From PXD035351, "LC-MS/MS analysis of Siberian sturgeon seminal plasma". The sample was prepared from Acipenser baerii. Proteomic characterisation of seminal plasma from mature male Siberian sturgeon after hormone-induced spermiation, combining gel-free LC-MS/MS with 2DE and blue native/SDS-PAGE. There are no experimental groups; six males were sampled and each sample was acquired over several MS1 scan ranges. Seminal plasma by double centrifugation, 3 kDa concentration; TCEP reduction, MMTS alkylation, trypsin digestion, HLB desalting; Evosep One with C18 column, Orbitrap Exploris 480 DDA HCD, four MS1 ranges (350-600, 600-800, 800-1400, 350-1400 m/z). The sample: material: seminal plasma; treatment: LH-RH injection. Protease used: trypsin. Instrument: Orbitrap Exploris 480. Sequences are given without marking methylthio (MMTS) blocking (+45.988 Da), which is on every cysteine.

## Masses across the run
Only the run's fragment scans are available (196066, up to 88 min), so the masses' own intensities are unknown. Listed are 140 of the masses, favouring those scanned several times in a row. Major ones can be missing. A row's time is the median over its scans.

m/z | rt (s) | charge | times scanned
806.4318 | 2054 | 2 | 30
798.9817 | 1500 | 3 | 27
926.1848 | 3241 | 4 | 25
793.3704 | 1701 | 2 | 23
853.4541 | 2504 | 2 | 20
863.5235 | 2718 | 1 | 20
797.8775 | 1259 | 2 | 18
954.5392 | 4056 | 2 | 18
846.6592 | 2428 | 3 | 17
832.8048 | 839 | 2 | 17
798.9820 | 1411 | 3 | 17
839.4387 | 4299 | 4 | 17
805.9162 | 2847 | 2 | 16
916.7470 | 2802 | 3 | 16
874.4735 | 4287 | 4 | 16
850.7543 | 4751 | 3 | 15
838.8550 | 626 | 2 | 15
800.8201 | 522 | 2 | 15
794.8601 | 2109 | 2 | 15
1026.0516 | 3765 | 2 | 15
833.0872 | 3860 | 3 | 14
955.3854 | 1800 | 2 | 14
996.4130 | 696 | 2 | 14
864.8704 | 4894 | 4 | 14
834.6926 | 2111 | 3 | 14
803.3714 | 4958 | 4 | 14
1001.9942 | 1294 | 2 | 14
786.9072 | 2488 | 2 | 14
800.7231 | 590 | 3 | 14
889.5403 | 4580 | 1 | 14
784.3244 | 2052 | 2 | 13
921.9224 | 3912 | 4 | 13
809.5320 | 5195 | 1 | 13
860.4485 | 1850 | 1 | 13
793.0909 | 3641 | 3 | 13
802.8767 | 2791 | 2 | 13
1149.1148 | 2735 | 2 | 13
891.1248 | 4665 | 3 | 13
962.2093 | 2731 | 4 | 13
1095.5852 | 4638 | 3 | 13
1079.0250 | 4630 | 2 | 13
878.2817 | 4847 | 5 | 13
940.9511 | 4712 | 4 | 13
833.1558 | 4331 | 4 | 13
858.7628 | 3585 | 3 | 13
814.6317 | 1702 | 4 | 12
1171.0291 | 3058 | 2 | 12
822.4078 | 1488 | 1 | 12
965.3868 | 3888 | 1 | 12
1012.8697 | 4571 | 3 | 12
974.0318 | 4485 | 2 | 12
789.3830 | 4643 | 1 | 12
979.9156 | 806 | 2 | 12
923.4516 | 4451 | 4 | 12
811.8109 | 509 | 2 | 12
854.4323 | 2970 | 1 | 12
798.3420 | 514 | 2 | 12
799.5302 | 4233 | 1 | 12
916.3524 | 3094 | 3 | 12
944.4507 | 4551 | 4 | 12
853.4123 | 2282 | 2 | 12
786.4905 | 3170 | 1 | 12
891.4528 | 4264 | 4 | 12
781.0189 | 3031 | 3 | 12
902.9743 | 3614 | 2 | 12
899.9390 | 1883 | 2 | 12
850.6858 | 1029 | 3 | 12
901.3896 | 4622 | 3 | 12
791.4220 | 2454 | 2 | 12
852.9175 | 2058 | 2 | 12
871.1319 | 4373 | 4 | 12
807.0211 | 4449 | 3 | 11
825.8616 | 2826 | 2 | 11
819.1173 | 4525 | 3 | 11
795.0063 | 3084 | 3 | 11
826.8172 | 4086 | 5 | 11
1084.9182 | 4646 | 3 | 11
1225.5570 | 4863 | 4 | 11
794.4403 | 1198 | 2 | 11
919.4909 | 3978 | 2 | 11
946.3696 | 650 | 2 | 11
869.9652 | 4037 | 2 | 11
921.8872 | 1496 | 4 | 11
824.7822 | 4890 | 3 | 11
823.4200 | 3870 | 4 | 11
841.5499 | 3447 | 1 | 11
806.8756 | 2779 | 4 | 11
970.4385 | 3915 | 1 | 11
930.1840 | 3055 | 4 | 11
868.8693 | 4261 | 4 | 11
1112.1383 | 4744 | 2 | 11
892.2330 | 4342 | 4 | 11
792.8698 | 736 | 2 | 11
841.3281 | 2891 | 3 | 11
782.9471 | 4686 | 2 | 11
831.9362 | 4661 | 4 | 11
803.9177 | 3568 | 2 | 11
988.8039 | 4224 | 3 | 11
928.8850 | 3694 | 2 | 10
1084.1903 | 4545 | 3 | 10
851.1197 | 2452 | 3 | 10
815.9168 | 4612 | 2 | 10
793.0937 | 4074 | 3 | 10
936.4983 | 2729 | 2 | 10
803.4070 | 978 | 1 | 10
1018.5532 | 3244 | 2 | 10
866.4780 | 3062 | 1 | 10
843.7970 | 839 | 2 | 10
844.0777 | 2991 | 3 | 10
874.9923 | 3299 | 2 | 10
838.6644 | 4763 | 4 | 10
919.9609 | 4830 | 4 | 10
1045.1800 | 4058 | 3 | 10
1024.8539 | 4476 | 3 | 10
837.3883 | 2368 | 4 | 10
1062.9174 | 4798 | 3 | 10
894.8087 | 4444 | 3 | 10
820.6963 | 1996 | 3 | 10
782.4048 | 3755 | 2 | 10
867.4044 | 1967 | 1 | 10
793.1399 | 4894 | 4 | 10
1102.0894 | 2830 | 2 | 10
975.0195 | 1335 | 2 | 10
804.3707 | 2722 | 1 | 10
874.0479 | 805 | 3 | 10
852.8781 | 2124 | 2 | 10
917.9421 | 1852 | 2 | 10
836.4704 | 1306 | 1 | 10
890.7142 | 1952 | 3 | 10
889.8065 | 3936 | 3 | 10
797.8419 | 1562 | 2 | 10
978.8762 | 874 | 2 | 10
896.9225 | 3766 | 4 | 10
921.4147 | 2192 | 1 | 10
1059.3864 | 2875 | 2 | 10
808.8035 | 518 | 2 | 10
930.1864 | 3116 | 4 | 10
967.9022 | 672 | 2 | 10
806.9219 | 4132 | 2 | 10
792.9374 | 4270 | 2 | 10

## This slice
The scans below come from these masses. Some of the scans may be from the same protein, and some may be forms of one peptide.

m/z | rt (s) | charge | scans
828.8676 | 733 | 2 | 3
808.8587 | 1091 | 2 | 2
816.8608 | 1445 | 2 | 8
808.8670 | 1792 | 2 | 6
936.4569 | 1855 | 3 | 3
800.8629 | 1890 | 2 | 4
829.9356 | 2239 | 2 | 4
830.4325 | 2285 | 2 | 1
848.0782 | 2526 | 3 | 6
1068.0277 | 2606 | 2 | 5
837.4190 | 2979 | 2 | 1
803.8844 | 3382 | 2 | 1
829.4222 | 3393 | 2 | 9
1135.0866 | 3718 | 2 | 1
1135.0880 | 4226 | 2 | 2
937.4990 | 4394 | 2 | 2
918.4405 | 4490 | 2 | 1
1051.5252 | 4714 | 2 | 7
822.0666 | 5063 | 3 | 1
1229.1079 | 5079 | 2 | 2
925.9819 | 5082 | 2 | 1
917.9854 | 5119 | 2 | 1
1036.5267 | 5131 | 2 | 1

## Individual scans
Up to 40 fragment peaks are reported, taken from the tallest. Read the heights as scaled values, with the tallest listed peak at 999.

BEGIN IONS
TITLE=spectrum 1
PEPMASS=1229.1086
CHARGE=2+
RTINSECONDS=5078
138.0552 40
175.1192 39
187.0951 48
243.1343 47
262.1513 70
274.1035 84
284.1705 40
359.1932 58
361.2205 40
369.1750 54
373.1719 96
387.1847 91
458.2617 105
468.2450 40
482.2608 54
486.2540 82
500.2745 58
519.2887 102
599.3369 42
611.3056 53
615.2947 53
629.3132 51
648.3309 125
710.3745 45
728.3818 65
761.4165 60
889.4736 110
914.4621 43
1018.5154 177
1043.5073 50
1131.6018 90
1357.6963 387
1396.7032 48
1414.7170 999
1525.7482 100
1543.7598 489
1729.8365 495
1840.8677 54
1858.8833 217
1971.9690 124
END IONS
First choice: ELKEDISSSNDAGGLAALEHMLR at M+1
Probability: 85%
Fragment assignments:
728.3818 b6
500.2745 b4
482.2608 b4-H2O
615.2947 b5
1043.5073 y20²⁺
243.1343 b2
710.3745 b6-H2O
175.1192 y1

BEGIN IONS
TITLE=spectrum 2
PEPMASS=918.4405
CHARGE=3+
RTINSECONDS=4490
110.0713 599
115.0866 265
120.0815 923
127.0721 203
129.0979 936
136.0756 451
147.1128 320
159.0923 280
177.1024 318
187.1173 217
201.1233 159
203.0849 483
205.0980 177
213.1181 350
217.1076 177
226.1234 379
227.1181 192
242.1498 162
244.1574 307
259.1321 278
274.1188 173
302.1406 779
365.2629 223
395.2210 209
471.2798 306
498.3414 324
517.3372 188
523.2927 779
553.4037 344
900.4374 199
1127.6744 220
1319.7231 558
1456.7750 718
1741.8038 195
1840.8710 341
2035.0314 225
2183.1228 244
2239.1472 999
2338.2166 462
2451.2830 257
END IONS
First choice: none found

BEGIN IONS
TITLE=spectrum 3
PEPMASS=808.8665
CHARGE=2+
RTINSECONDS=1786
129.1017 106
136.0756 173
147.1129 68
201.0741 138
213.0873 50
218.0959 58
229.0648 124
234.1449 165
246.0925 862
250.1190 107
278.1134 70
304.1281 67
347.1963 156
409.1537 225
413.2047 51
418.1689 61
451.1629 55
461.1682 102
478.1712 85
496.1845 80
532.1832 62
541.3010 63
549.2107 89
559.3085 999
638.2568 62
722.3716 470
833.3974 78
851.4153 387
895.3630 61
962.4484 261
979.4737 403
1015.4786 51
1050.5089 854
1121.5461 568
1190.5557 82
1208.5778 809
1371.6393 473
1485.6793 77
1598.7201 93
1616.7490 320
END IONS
First choice: MNYSAAQEYPDLSK
Probability: 99%
Fragment assignments:
559.3085 y5
246.0925 b2
1050.5089 y9
1208.5778 y11
1121.5461 y10
1371.6393 y12
722.3716 y6
979.4737 y8
851.4153 y7
962.4484 y8-NH3
409.1537 b3
136.0756 imm Y
234.1449 y2
229.0648 b2-NH3
250.1190 int NY-CO
129.1017 y1-H2O
549.2107 b5-H2O
478.1712 b4-H2O
496.1845 b4
833.3974 y7-H2O
1485.6793 y13
278.1134 int NY
147.1129 y1
541.3010 y5-H2O
638.2568 b6
895.3630 b8
218.0959 a2
413.2047 int PDLS
213.0873 int PD

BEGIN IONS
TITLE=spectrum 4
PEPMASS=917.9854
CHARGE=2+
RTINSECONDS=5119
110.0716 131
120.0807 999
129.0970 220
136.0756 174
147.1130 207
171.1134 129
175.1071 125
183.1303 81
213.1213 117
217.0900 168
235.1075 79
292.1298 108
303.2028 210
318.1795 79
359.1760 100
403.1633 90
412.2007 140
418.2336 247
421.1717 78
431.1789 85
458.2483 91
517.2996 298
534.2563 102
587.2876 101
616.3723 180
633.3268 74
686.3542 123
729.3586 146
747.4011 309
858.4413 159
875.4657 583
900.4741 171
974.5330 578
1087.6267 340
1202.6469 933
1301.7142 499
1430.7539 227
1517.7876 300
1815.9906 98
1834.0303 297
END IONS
First choice: LGFSEVDLVQMVVDGVK
Probability: 99%
Fragment assignments:
120.0807 imm F
1202.6469 y11
875.4657 y8
974.5330 y9
1301.7142 y12
1087.6267 y10
747.4011 y7
1517.7876 y14
517.2996 y5
418.2336 y4
1430.7539 y13
303.2028 y3
147.1130 y1
616.3723 y6
858.4413 y8-NH3
171.1134 b2
292.1298 int GFS
534.2563 b5
359.1760 int VQM
431.1789 int SEVD
318.1795 b3
235.1075 int FS
421.1717 int GFSE
633.3268 b6

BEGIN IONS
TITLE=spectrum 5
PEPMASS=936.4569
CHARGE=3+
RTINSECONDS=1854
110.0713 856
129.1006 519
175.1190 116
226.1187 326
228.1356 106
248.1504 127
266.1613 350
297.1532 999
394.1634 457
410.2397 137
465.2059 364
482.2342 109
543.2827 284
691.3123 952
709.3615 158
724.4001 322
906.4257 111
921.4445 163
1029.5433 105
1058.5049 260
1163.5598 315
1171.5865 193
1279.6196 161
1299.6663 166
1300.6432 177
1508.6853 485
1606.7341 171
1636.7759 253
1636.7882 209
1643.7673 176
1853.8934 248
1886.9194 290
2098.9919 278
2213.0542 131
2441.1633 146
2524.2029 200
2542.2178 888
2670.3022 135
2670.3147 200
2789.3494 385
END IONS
First choice: HKTDLNPDHLKGGDDLDPDYVLSSR
Probability: 99%
Fragment assignments:
2542.2178 y23
110.0713 imm H
1508.6853 y14
465.2059 b4-NH3
266.1613 b2
724.4001 y6
1163.5598 y21²⁺
1886.9194 y17
2098.9919 y19
1058.5049 b9
1636.7759 y15
1853.8934 b17-H2O
2524.2029 y23-H2O
1171.5865 b10
1643.7673 b15
1299.6663 b11
921.4445 b8
1279.6196 y11
709.3615 b6
2441.1633 y22
2670.3022 y24
2213.0542 y20
248.1504 b2-H2O
175.1190 y1
482.2342 b4
228.1356 int LN

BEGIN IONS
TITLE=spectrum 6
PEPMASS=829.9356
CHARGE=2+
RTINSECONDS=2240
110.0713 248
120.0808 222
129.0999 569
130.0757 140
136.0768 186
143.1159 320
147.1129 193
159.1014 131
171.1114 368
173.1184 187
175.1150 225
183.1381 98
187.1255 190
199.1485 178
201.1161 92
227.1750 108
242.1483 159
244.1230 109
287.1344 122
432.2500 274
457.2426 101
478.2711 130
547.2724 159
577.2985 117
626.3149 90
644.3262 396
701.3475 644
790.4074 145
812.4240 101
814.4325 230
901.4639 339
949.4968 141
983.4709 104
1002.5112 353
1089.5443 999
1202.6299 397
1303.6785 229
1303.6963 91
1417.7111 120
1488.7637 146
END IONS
First choice: AVANTLSTSLGPN(deam)GLDK
Probability: 98%
Fragment assignments:
1089.5443 y11
701.3475 y7
1202.6299 y12
644.3262 y6
171.1114 b2
1002.5112 y10
901.4639 y9
143.1159 a2
432.2500 y4
814.4325 y8
1303.6785 y13
147.1129 y1
547.2724 y5
242.1483 b3
1488.7637 y15
287.1344 int ANT
1417.7111 y14
457.2426 b5
626.3149 y6-H2O

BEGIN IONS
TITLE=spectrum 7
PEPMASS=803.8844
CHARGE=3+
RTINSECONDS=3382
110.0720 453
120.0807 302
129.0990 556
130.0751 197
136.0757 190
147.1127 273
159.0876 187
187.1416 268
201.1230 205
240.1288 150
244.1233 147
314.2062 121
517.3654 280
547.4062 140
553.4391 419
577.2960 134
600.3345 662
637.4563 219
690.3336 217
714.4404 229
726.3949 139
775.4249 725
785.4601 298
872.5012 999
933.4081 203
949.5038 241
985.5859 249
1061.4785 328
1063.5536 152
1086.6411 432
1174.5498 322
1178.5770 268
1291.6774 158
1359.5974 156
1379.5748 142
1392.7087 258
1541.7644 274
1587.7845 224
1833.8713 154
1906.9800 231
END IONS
First choice: unassigned

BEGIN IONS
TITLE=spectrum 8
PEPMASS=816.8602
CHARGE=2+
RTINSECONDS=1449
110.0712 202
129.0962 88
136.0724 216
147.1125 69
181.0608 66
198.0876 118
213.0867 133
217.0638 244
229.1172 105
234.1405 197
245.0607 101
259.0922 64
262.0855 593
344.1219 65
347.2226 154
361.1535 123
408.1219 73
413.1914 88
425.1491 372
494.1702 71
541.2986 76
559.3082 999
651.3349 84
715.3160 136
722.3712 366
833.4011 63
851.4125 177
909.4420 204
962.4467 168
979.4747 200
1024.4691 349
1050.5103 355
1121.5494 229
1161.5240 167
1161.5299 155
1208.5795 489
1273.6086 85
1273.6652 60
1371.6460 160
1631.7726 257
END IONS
Relative to scan 3, the neutral mass is about 15.99 Da heavier. Shared peaks include that scan's y5, y6, y7, y8, y9, y10, y11 and y12. Moved by the same mass: that scan's b2 to 262.0855, b3 to 425.1491.
First choice: M(ox)NYSAAQEYPDLSK
Probability: 99%
Fragment assignments:
559.3082 y5
262.0855 b2
1208.5795 y11
425.1491 b3
722.3712 y6
1050.5103 y9
1121.5494 y10
979.4747 y8
851.4125 y7
962.4467 y8-NH3
1371.6460 y12
213.0867 int PD
361.1535 b3-CH4SO
198.0876 b2-CH4SO
229.1172 int DL
245.0607 b2-NH3
541.2986 y5-H2O
408.1219 b3-NH3
494.1702 b4-H2O
147.1125 y1
833.4011 y7-H2O

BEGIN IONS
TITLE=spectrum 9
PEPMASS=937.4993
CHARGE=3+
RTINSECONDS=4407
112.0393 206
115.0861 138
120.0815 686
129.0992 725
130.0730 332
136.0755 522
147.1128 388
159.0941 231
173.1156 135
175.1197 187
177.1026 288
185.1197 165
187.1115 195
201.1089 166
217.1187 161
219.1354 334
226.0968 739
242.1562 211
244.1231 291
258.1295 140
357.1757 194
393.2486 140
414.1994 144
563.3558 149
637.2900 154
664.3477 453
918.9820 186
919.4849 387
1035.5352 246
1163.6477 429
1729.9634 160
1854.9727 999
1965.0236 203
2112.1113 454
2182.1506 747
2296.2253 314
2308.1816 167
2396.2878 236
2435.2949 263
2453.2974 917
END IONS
First choice: (ac)-SNLGTLAFDEYGRPFIIIKDQDKK
Probability: 45%
Fragment assignments:
120.0815 imm F
136.0755 imm Y
2112.1113 y17
147.1128 y1
2296.2253 y19
1965.0236 y16
357.1757 b3
414.1994 b4

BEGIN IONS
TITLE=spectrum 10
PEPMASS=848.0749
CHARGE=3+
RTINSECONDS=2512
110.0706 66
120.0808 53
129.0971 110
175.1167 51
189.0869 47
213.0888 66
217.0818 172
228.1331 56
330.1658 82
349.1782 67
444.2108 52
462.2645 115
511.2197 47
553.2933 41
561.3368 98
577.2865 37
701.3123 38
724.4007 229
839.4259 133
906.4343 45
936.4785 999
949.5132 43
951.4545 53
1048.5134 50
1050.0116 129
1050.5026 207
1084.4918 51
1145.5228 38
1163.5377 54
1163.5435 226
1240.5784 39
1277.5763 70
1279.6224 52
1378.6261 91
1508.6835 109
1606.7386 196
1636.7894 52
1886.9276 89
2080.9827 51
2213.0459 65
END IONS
Relative to scan 5, this peptide measures about 265.15 Da lighter. The peaks in common include that scan's y1, y6, y11, y14, y15, y17 and y20. Shifted by that mass: scan 5's b4 to 217.0818 (b2 here), b6 to 444.2108 (b4 here), b10 to 906.4343 (b8 here), b15 to 1378.6261 (b13 here).
First choice: TDLNPDHLKGGDDLDPDYVLSSR
Probability: 99%
Fragment assignments:
936.4785 y8
724.4007 y6
1606.7386 b15
217.0818 b2
839.4259 y7
1050.0116 y19²⁺
462.2645 y4
1508.6835 y14
561.3368 y5
1378.6261 b13
1886.9276 y17
330.1658 b3
349.1782 y3
110.0706 imm H
213.0888 int PD
2213.0459 y20
228.1331 int LN
1636.7894 y15
1279.6224 y11
444.2108 b4
175.1167 y1
189.0869 a2
906.4343 b8

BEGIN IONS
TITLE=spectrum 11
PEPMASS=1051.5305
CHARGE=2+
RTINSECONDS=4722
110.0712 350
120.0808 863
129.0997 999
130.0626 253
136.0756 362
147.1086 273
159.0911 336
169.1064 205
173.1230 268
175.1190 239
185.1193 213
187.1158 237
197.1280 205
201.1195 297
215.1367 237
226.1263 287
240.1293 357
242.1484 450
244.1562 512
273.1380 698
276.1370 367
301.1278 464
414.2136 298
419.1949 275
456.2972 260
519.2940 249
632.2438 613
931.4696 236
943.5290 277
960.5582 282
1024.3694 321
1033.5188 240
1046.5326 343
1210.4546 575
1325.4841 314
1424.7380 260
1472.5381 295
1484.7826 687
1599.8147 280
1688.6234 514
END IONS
First choice: GAIEGSYSDYVVQTLFQKP
Probability: 60%
Fragment assignments:
120.0808 imm F
242.1484 b3
136.0756 imm Y
960.5582 y8
943.5290 y8-NH3
1424.7380 y12
519.2940 y4
Likely also present: NWLTDFDWNYDGNHCR (2+, m/z 1051.42): y1 175.1190, b2 301.1278, b3 414.2136, y5 632.2438, y8 1024.3694, y9 1210.4546, y10 1325.4841, y11 1472.5381, y13 1688.6234

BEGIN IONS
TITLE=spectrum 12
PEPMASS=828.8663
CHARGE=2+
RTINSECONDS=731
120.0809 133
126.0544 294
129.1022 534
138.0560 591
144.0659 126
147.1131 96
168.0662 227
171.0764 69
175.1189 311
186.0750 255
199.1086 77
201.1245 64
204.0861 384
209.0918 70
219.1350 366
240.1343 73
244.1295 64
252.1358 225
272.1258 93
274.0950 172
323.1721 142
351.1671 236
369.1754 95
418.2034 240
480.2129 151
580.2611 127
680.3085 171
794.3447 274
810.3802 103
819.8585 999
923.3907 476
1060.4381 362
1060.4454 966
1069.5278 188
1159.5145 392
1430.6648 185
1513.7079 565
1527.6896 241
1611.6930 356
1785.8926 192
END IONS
First choice: unassigned

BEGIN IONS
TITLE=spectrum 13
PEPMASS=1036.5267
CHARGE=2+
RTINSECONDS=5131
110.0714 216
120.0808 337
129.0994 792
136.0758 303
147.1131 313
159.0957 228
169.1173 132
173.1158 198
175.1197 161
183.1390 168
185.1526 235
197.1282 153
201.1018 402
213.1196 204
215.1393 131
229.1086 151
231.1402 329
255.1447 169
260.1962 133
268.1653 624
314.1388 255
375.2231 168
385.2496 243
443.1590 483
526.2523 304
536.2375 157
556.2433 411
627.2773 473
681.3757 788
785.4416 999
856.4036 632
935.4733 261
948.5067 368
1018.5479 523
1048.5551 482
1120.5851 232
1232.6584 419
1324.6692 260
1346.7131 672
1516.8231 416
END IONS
First choice: (pyro)-QMAEIAVNAILTVADMDRK
Probability: 90%
Fragment assignments:
1346.7131 y12
443.1590 b4
1048.5551 y9
627.2773 b6
1232.6584 y11
1516.8231 y14
556.2433 b5
147.1131 y1
935.4733 y8
1120.5851 b11-NH3

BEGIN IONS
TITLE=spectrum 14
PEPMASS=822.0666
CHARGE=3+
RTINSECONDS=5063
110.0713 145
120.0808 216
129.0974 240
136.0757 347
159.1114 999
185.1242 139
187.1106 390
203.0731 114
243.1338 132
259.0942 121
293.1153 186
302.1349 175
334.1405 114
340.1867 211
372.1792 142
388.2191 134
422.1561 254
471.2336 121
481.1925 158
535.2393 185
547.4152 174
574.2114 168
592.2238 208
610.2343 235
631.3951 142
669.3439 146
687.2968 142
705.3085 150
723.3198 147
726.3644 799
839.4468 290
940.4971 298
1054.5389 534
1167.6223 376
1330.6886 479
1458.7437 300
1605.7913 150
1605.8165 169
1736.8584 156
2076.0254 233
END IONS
First choice: SVDSPLEMFQYLNTIGGSHGVGR
Probability: 99%
Fragment assignments:
159.1114 a2
726.3644 y8
1054.5389 y11
1330.6886 y13
187.1106 b2
1167.6223 y12
136.0757 imm Y
1458.7437 y14
940.4971 y10
839.4468 y9
2076.0254 y19
120.0808 imm F
340.1867 int PLE
302.1349 b3
1605.8165 y15
1736.8584 y16
669.3439 y7
110.0713 imm H
243.1338 int LE

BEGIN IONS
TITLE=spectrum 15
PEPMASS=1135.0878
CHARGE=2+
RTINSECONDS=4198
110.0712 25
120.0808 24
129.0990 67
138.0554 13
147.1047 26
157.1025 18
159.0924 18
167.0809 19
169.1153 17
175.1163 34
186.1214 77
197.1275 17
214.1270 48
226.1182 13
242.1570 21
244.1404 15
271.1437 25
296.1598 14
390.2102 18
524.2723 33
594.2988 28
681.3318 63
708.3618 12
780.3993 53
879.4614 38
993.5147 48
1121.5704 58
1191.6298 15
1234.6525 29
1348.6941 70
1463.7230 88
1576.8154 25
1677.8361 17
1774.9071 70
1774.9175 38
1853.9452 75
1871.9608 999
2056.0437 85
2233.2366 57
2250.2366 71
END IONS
First choice: NVPSPPTIN(deam)NLQNVVSGFSQR
Probability: 98%
Fragment assignments:
1871.9608 y17
1463.7230 y13
2056.0437 y19
186.1214 a2
1853.9452 y17-H2O
1348.6941 y12
1774.9071 y16
681.3318 y6
1121.5704 y10
780.3993 y7
993.5147 y9
879.4614 y8
175.1163 y1
524.2723 int PPTIN(deam)
1234.6525 y11
594.2988 y5
1576.8154 y14
120.0808 imm F
390.2102 y3
197.1275 int VP
296.1598 int PPT

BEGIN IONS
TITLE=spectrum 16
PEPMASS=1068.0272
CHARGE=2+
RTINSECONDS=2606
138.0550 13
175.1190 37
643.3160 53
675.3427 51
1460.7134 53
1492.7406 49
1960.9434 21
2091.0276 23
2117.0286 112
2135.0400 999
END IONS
First choice: RGTGGVDTAAVGGVFDISNADR
Probability: 60%
Fragment assignments:
2135.0400 p
1460.7134 b16
643.3160 b7
675.3427 y6
1492.7406 y15
175.1190 y1
1960.9434 b21

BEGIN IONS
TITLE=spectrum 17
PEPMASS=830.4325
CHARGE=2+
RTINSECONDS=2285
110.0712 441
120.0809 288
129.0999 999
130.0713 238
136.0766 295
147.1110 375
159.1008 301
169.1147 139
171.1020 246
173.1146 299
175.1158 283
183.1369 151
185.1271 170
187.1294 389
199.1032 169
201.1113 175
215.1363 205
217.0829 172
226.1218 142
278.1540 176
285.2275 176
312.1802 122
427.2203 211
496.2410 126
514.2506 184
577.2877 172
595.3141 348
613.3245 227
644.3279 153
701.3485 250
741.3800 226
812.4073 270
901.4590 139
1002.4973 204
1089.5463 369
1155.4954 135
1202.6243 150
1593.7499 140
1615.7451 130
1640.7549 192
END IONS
First choice: AVANTLSTSLGPN(deam)GLDK at M+1
Probability: 75%
Other contenders: AVAN(deam)TLSTSLGPN(deam)GLDK 15%
Deamidation and a 13C precursor both add about 1 Da.
Fragment assignments under the best match:
147.1110 y1
1089.5463 y11
701.3485 y7
741.3800 b8-NH3
1002.4973 y10
644.3279 y6
1202.6243 y12
901.4590 y9

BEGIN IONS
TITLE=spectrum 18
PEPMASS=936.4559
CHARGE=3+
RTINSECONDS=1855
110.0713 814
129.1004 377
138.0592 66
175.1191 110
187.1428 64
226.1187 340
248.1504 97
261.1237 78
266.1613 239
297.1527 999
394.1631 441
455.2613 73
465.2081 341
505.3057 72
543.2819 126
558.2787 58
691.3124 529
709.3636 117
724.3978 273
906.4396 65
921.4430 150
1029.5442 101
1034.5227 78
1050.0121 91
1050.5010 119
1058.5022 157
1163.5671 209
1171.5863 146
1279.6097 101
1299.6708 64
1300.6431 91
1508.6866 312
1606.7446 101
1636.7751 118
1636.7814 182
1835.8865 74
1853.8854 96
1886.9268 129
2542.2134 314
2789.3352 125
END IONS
The same precursor as scan 5 and at about the same time. Shared peaks include scan 5's y1, y6, y11, y14, y15, y17, y21²⁺ and y23.
First choice: HKTDLNPDHLKGGDDLDPDYVLSSR
Probability: 90%
Fragment assignments:
110.0713 imm H
465.2081 b4-NH3
2542.2134 y23
1508.6866 y14
724.3978 y6
266.1613 b2
1163.5671 y21²⁺
1636.7814 y15
1058.5022 b9
921.4430 b8
1171.5863 b10
1886.9268 y17
709.3636 b6
175.1191 y1
1279.6097 y11
248.1504 b2-H2O
1853.8854 b17-H2O
1050.0121 y19²⁺
1299.6708 b11

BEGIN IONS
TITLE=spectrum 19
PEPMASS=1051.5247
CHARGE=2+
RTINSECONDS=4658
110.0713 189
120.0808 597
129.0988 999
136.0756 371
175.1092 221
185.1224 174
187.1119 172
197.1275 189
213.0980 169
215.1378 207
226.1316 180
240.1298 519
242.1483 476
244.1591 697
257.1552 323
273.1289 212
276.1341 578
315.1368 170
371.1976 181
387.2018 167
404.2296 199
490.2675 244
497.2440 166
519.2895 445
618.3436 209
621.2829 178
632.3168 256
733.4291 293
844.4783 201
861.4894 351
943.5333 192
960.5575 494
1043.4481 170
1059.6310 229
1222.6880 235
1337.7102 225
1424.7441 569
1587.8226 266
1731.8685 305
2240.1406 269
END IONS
First choice: GAIEGSYSDYVVQTLFQKP
Probability: 99%
Fragment assignments:
120.0808 imm F
276.1341 int FQ
1424.7441 y12
960.5575 y8
242.1483 b3
519.2895 y4
136.0756 imm Y
861.4894 y7
1731.8685 y15
733.4291 y6
1587.8226 y13
490.2675 int YVVQ
1222.6880 y10
1059.6310 y9
1337.7102 y11
844.4783 y7-NH3
404.2296 int FQK
943.5333 y8-NH3
371.1976 b4
1043.4481 b10
497.2440 b6-H2O

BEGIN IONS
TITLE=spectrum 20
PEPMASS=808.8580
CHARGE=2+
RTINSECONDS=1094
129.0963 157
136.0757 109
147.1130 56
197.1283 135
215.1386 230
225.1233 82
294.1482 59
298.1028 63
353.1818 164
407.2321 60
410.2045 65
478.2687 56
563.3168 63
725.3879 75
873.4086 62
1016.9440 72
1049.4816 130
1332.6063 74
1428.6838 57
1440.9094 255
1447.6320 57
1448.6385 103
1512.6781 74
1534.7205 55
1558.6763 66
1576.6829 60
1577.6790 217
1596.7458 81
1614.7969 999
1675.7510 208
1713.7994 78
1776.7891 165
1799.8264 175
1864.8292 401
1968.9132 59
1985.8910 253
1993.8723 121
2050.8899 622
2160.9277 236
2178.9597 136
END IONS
First choice: YSESTNDNDLALM(ox)K
Probability: 90%
Fragment assignments:
136.0757 imm Y
407.2321 y3
294.1482 y2
478.2687 y4
147.1130 y1

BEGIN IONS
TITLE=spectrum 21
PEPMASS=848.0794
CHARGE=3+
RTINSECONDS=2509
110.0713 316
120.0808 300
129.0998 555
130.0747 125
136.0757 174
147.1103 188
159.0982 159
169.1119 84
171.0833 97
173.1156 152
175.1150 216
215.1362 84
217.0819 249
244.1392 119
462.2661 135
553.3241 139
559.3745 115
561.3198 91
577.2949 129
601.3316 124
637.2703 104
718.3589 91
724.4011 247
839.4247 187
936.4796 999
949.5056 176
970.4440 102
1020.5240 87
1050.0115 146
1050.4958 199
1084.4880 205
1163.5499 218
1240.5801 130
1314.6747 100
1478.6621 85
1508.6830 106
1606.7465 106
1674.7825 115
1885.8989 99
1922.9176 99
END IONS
Same precursor as scan 10 and at about the same time. Shared peaks include scan 10's b2, b15, y4, y6, y7, y8, y14 and y19²⁺.
First choice: TDLNPDHLKGGDDLDPDYVLSSR
Probability: 90%
Fragment assignments:
936.4796 y8
110.0713 imm H
217.0819 b2
724.4011 y6
839.4247 y7
136.0757 imm Y
1050.0115 y19²⁺
462.2661 y4
244.1392 y2-H2O
1508.6830 y14
1606.7465 b15

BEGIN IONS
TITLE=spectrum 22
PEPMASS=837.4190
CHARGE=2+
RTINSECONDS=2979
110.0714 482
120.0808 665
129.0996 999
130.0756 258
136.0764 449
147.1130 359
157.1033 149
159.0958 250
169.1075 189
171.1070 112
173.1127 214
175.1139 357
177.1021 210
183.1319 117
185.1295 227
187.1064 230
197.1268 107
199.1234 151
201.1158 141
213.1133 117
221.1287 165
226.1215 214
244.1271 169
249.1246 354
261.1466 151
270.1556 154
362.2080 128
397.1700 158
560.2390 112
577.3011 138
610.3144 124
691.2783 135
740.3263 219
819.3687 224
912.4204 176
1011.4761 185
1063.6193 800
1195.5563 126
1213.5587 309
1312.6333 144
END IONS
First choice: TFLVW(ox)VNEEDHLR
Probability: 40%
Fragment assignments:
120.0808 imm F
110.0714 imm H
249.1246 b2
1213.5587 y9
1011.4761 y8
912.4204 y7
221.1287 a2
1312.6333 y10
362.2080 b3
1195.5563 y9-H2O

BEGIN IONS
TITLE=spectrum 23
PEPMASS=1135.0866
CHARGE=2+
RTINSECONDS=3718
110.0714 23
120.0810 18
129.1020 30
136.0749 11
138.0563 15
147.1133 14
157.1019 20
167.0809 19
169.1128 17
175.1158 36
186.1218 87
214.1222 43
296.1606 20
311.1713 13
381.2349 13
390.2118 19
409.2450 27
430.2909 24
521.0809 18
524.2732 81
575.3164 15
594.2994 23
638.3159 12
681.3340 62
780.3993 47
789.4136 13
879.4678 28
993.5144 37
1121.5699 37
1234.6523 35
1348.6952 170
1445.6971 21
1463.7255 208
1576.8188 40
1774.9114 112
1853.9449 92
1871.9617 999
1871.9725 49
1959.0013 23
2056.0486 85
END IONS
The same precursor as scan 15, but 8 min earlier. Shared peaks include scan 15's y10, y11, y12, y13, y14, y16, y17 and y19.
First choice: NVPSPPTIN(deam)NLQNVVSGFSQR
Probability: 98%
Fragment assignments:
1871.9617 y17
1463.7255 y13
1348.6952 y12
1774.9114 y16
1853.9449 y17-H2O
186.1218 a2
2056.0486 y19
524.2732 int PPTIN(deam)
681.3340 y6
780.3993 y7
214.1222 b2
1576.8188 y14
1121.5699 y10
993.5144 y9
175.1158 y1
1234.6523 y11
879.4678 y8
409.2450 int PPTI
1959.0013 y18
594.2994 y5
296.1606 int PPT
390.2118 y3
120.0810 imm F
789.4136 b8-NH3
311.1713 b3
638.3159 int PPTIN(deam)N

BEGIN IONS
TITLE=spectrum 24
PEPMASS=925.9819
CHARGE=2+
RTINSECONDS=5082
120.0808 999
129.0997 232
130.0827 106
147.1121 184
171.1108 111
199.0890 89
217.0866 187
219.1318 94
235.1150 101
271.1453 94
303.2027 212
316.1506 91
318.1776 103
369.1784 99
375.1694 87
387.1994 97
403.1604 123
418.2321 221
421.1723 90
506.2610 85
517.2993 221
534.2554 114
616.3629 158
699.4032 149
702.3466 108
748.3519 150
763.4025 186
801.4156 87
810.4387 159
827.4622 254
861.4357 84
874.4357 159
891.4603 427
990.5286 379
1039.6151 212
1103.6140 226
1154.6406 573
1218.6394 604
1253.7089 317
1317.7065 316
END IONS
Relative to scan 4, this peptide measures about 15.99 Da heavier. Shared peaks include that scan's b2, b3, b5, y1, y3, y4, y5 and y6. Shifted by that mass: scan 4's y7 to 763.4025, y8 to 891.4603, y9 to 990.5286, y10 to 1103.6140, y11 to 1218.6394.
First choice: LGFSEVDLVQM(ox)VVDGVK
Probability: 99%
Fragment assignments:
120.0808 imm F
1218.6394 y11
1154.6406 y11-CH4SO
891.4603 y8
990.5286 y9
1253.7089 y12-CH4SO
1317.7065 y12
827.4622 y8-CH4SO
1103.6140 y10
418.2321 y4
517.2993 y5
1039.6151 y10-CH4SO
303.2027 y3
763.4025 y7
147.1121 y1
874.4357 y8-NH3
616.3629 y6
748.3519 b7
699.4032 y7-CH4SO
534.2554 b5
171.1108 b2
318.1776 b3
387.1994 b4-H2O
316.1506 int SEV
421.1723 int GFSE
375.1694 int VQM(ox)
506.2610 a5
861.4357 b8

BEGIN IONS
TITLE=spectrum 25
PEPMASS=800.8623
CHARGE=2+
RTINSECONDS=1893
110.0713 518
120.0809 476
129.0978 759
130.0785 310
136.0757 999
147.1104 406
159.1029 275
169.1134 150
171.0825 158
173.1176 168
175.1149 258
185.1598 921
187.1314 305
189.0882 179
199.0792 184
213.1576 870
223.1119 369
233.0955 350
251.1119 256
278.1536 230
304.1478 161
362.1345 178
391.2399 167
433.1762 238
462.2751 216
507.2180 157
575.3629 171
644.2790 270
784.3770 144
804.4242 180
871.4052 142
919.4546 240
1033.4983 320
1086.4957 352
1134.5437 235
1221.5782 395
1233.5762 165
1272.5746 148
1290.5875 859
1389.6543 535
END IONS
Compared with scan 20, this peptide measures about 15.99 Da lighter. Shared peaks include scan 20's y1. Moved by the same mass: that scan's y2 to 278.1536, y3 to 391.2399, y4 to 462.2751.
First choice: YSESTNDNDLALMK
Probability: 99%
Fragment assignments:
136.0757 imm Y
147.1104 y1
1221.5782 y11
233.0955 b2-H2O
1033.4983 y9
919.4546 y8
1134.5437 y10
278.1536 y2
462.2751 y4
804.4242 y7
362.1345 b3-H2O
575.3629 y5
391.2399 y3

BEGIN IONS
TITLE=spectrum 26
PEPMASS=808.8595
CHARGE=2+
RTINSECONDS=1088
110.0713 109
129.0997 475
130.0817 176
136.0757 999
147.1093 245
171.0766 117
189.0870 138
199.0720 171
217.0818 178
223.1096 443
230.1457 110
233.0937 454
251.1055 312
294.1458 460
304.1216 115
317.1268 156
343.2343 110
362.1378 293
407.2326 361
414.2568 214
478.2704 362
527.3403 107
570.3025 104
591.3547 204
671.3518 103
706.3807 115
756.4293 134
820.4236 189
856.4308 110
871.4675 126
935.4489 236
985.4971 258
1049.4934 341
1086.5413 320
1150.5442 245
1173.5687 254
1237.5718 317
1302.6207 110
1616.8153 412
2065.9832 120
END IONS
Same precursor as scan 20 and at about the same time. Shared peaks include that scan's y2, y3 and y4.
First choice: YSESTNDNDLALM(ox)K
Probability: 99%
Fragment assignments:
136.0757 imm Y
294.1458 y2
233.0937 b2-H2O
223.1096 a2
478.2704 y4
407.2326 y3
1049.4934 y9
1086.5413 y10-CH4SO
1237.5718 y11
251.1055 b2
362.1378 b3-H2O
985.4971 y9-CH4SO
1173.5687 y11-CH4SO
1150.5442 y10
935.4489 y8
591.3547 y5
820.4236 y7
217.0818 int SE
199.0720 int SE-H2O
189.0870 int ST
756.4293 y7-CH4SO
171.0766 int ST-H2O
706.3807 y6
343.2343 y3-CH4SO
1302.6207 y12-CH4SO

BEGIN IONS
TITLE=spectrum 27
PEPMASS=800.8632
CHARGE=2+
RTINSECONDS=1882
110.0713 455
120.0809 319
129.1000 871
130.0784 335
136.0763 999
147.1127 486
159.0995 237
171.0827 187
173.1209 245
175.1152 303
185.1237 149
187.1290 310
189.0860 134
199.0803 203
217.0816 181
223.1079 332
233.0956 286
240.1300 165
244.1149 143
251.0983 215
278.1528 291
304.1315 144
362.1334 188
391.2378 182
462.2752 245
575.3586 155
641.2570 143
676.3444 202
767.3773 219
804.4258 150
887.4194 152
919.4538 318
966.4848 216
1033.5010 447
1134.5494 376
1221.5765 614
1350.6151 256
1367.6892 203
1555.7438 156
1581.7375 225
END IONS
The same precursor as scan 25 and at about the same time. Recurring here: scan 25's y3, y4, y5, y7, y8, y9, y10 and y11.
First choice: YSESTNDNDLALMK
Probability: 99%
Fragment assignments:
136.0763 imm Y
1221.5765 y11
147.1127 y1
1033.5010 y9
1134.5494 y10
223.1079 a2
919.4538 y8
278.1528 y2
233.0956 b2-H2O
1350.6151 y12
462.2752 y4
251.0983 b2
362.1334 b3-H2O
391.2378 y3
217.0816 int SE
575.3586 y5
804.4258 y7
189.0860 int ST

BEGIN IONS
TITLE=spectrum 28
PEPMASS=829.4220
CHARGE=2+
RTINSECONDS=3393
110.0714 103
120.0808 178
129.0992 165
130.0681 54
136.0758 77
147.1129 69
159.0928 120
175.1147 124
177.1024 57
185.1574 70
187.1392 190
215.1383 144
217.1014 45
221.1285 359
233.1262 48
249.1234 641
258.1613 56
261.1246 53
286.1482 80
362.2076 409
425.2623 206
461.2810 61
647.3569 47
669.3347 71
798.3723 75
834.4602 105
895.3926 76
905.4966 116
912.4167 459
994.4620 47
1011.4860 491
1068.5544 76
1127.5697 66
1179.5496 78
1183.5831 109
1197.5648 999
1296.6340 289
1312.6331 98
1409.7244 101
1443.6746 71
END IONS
First choice: TFLVWVNEEDHLR
Probability: 99%
Fragment assignments:
1197.5648 y9
249.1234 b2
1011.4860 y8
912.4167 y7
362.2076 b3
221.1285 a2
1296.6340 y10
425.2623 y3
120.0808 imm F
159.0928 imm W
110.0714 imm H
1409.7244 y11
1179.5496 y9-H2O
895.3926 y7-NH3
798.3723 y6
669.3347 y5
461.2810 b4
994.4620 y8-NH3
647.3569 b5

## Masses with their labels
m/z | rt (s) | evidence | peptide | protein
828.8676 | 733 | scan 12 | unassigned | -
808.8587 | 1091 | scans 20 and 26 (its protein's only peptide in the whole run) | YSESTNDNDLALM(ox)K | Acrosin (A0A662YMB4) (rests on one peptide)
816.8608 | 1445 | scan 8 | M(ox)NYSAAQEYPDLSK | CKB
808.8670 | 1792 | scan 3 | MNYSAAQEYPDLSK | CKB
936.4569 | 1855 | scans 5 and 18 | HKTDLNPDHLKGGDDLDPDYVLSSR | CKB
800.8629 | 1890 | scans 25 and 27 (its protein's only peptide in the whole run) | YSESTNDNDLALMK | Acrosin (A0A662YMB4) (rests on one peptide)
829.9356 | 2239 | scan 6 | AVANTLSTSLGPN(deam)GLDK | T-complex protein 1 subunit epsilon (A0A444UG24)
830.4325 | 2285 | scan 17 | AVANTLSTSLGPN(deam)GLDK at M+1 (uncertain) | T-complex protein 1 subunit epsilon (A0A444UG24)
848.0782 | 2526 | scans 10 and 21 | TDLNPDHLKGGDDLDPDYVLSSR | CKB
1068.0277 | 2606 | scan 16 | RGTGGVDTAAVGGVFDISNADR (uncertain) | CKB, if the peptide is right
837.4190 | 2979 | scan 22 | TFLVW(ox)VNEEDHLR (only a guess) | CKB, if the peptide is right
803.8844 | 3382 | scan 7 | unassigned | -
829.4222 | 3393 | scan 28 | TFLVWVNEEDHLR | CKB
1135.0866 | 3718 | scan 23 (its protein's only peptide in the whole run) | NVPSPPTIN(deam)NLQNVVSGFSQR | Plasma kallikrein (A0A444V1E0) (rests on one peptide)
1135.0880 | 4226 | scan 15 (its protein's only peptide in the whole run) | NVPSPPTIN(deam)NLQNVVSGFSQR | Plasma kallikrein (A0A444V1E0) (rests on one peptide)
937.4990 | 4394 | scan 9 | (ac)-SNLGTLAFDEYGRPFIIIKDQDKK (only a guess) | T-complex protein 1 subunit epsilon (A0A444UG24), if the peptide is right
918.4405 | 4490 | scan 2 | unassigned | -
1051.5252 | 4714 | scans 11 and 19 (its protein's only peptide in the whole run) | GAIEGSYSDYVVQTLFQKP | ITIH2 (rests on one peptide)
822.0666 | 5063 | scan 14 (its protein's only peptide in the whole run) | SVDSPLEMFQYLNTIGGSHGVGR | ass1 (rests on one peptide)
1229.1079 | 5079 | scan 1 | ELKEDISSSNDAGGLAALEHMLR at M+1 | -
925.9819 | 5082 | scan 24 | LGFSEVDLVQM(ox)VVDGVK | CKB
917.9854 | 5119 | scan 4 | LGFSEVDLVQMVVDGVK | CKB
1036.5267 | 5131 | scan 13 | (pyro)-QMAEIAVNAILTVADMDRK | T-complex protein 1 subunit epsilon (A0A444UG24)

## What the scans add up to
- Scans 3, 4, 5, 8, 10, 18, 21, 24 and 28: 5 peptides of creatine kinase (CKB, A0AAD8CGR3, Acipenser oxyrinchus). These scans cover residues 12-25, 106-130, 219-231 and 337-353 of its 376 residues. Scans 16 and 22 may belong here too.
- Scans 6, 13 and 17: 2 peptides of T-complex protein 1 subunit epsilon (EOD39_14371, A0A444UG24, Acipenser ruthenus). These scans cover residues 43-59 and 184-202 of its 541 residues. Scan 9 may belong here too.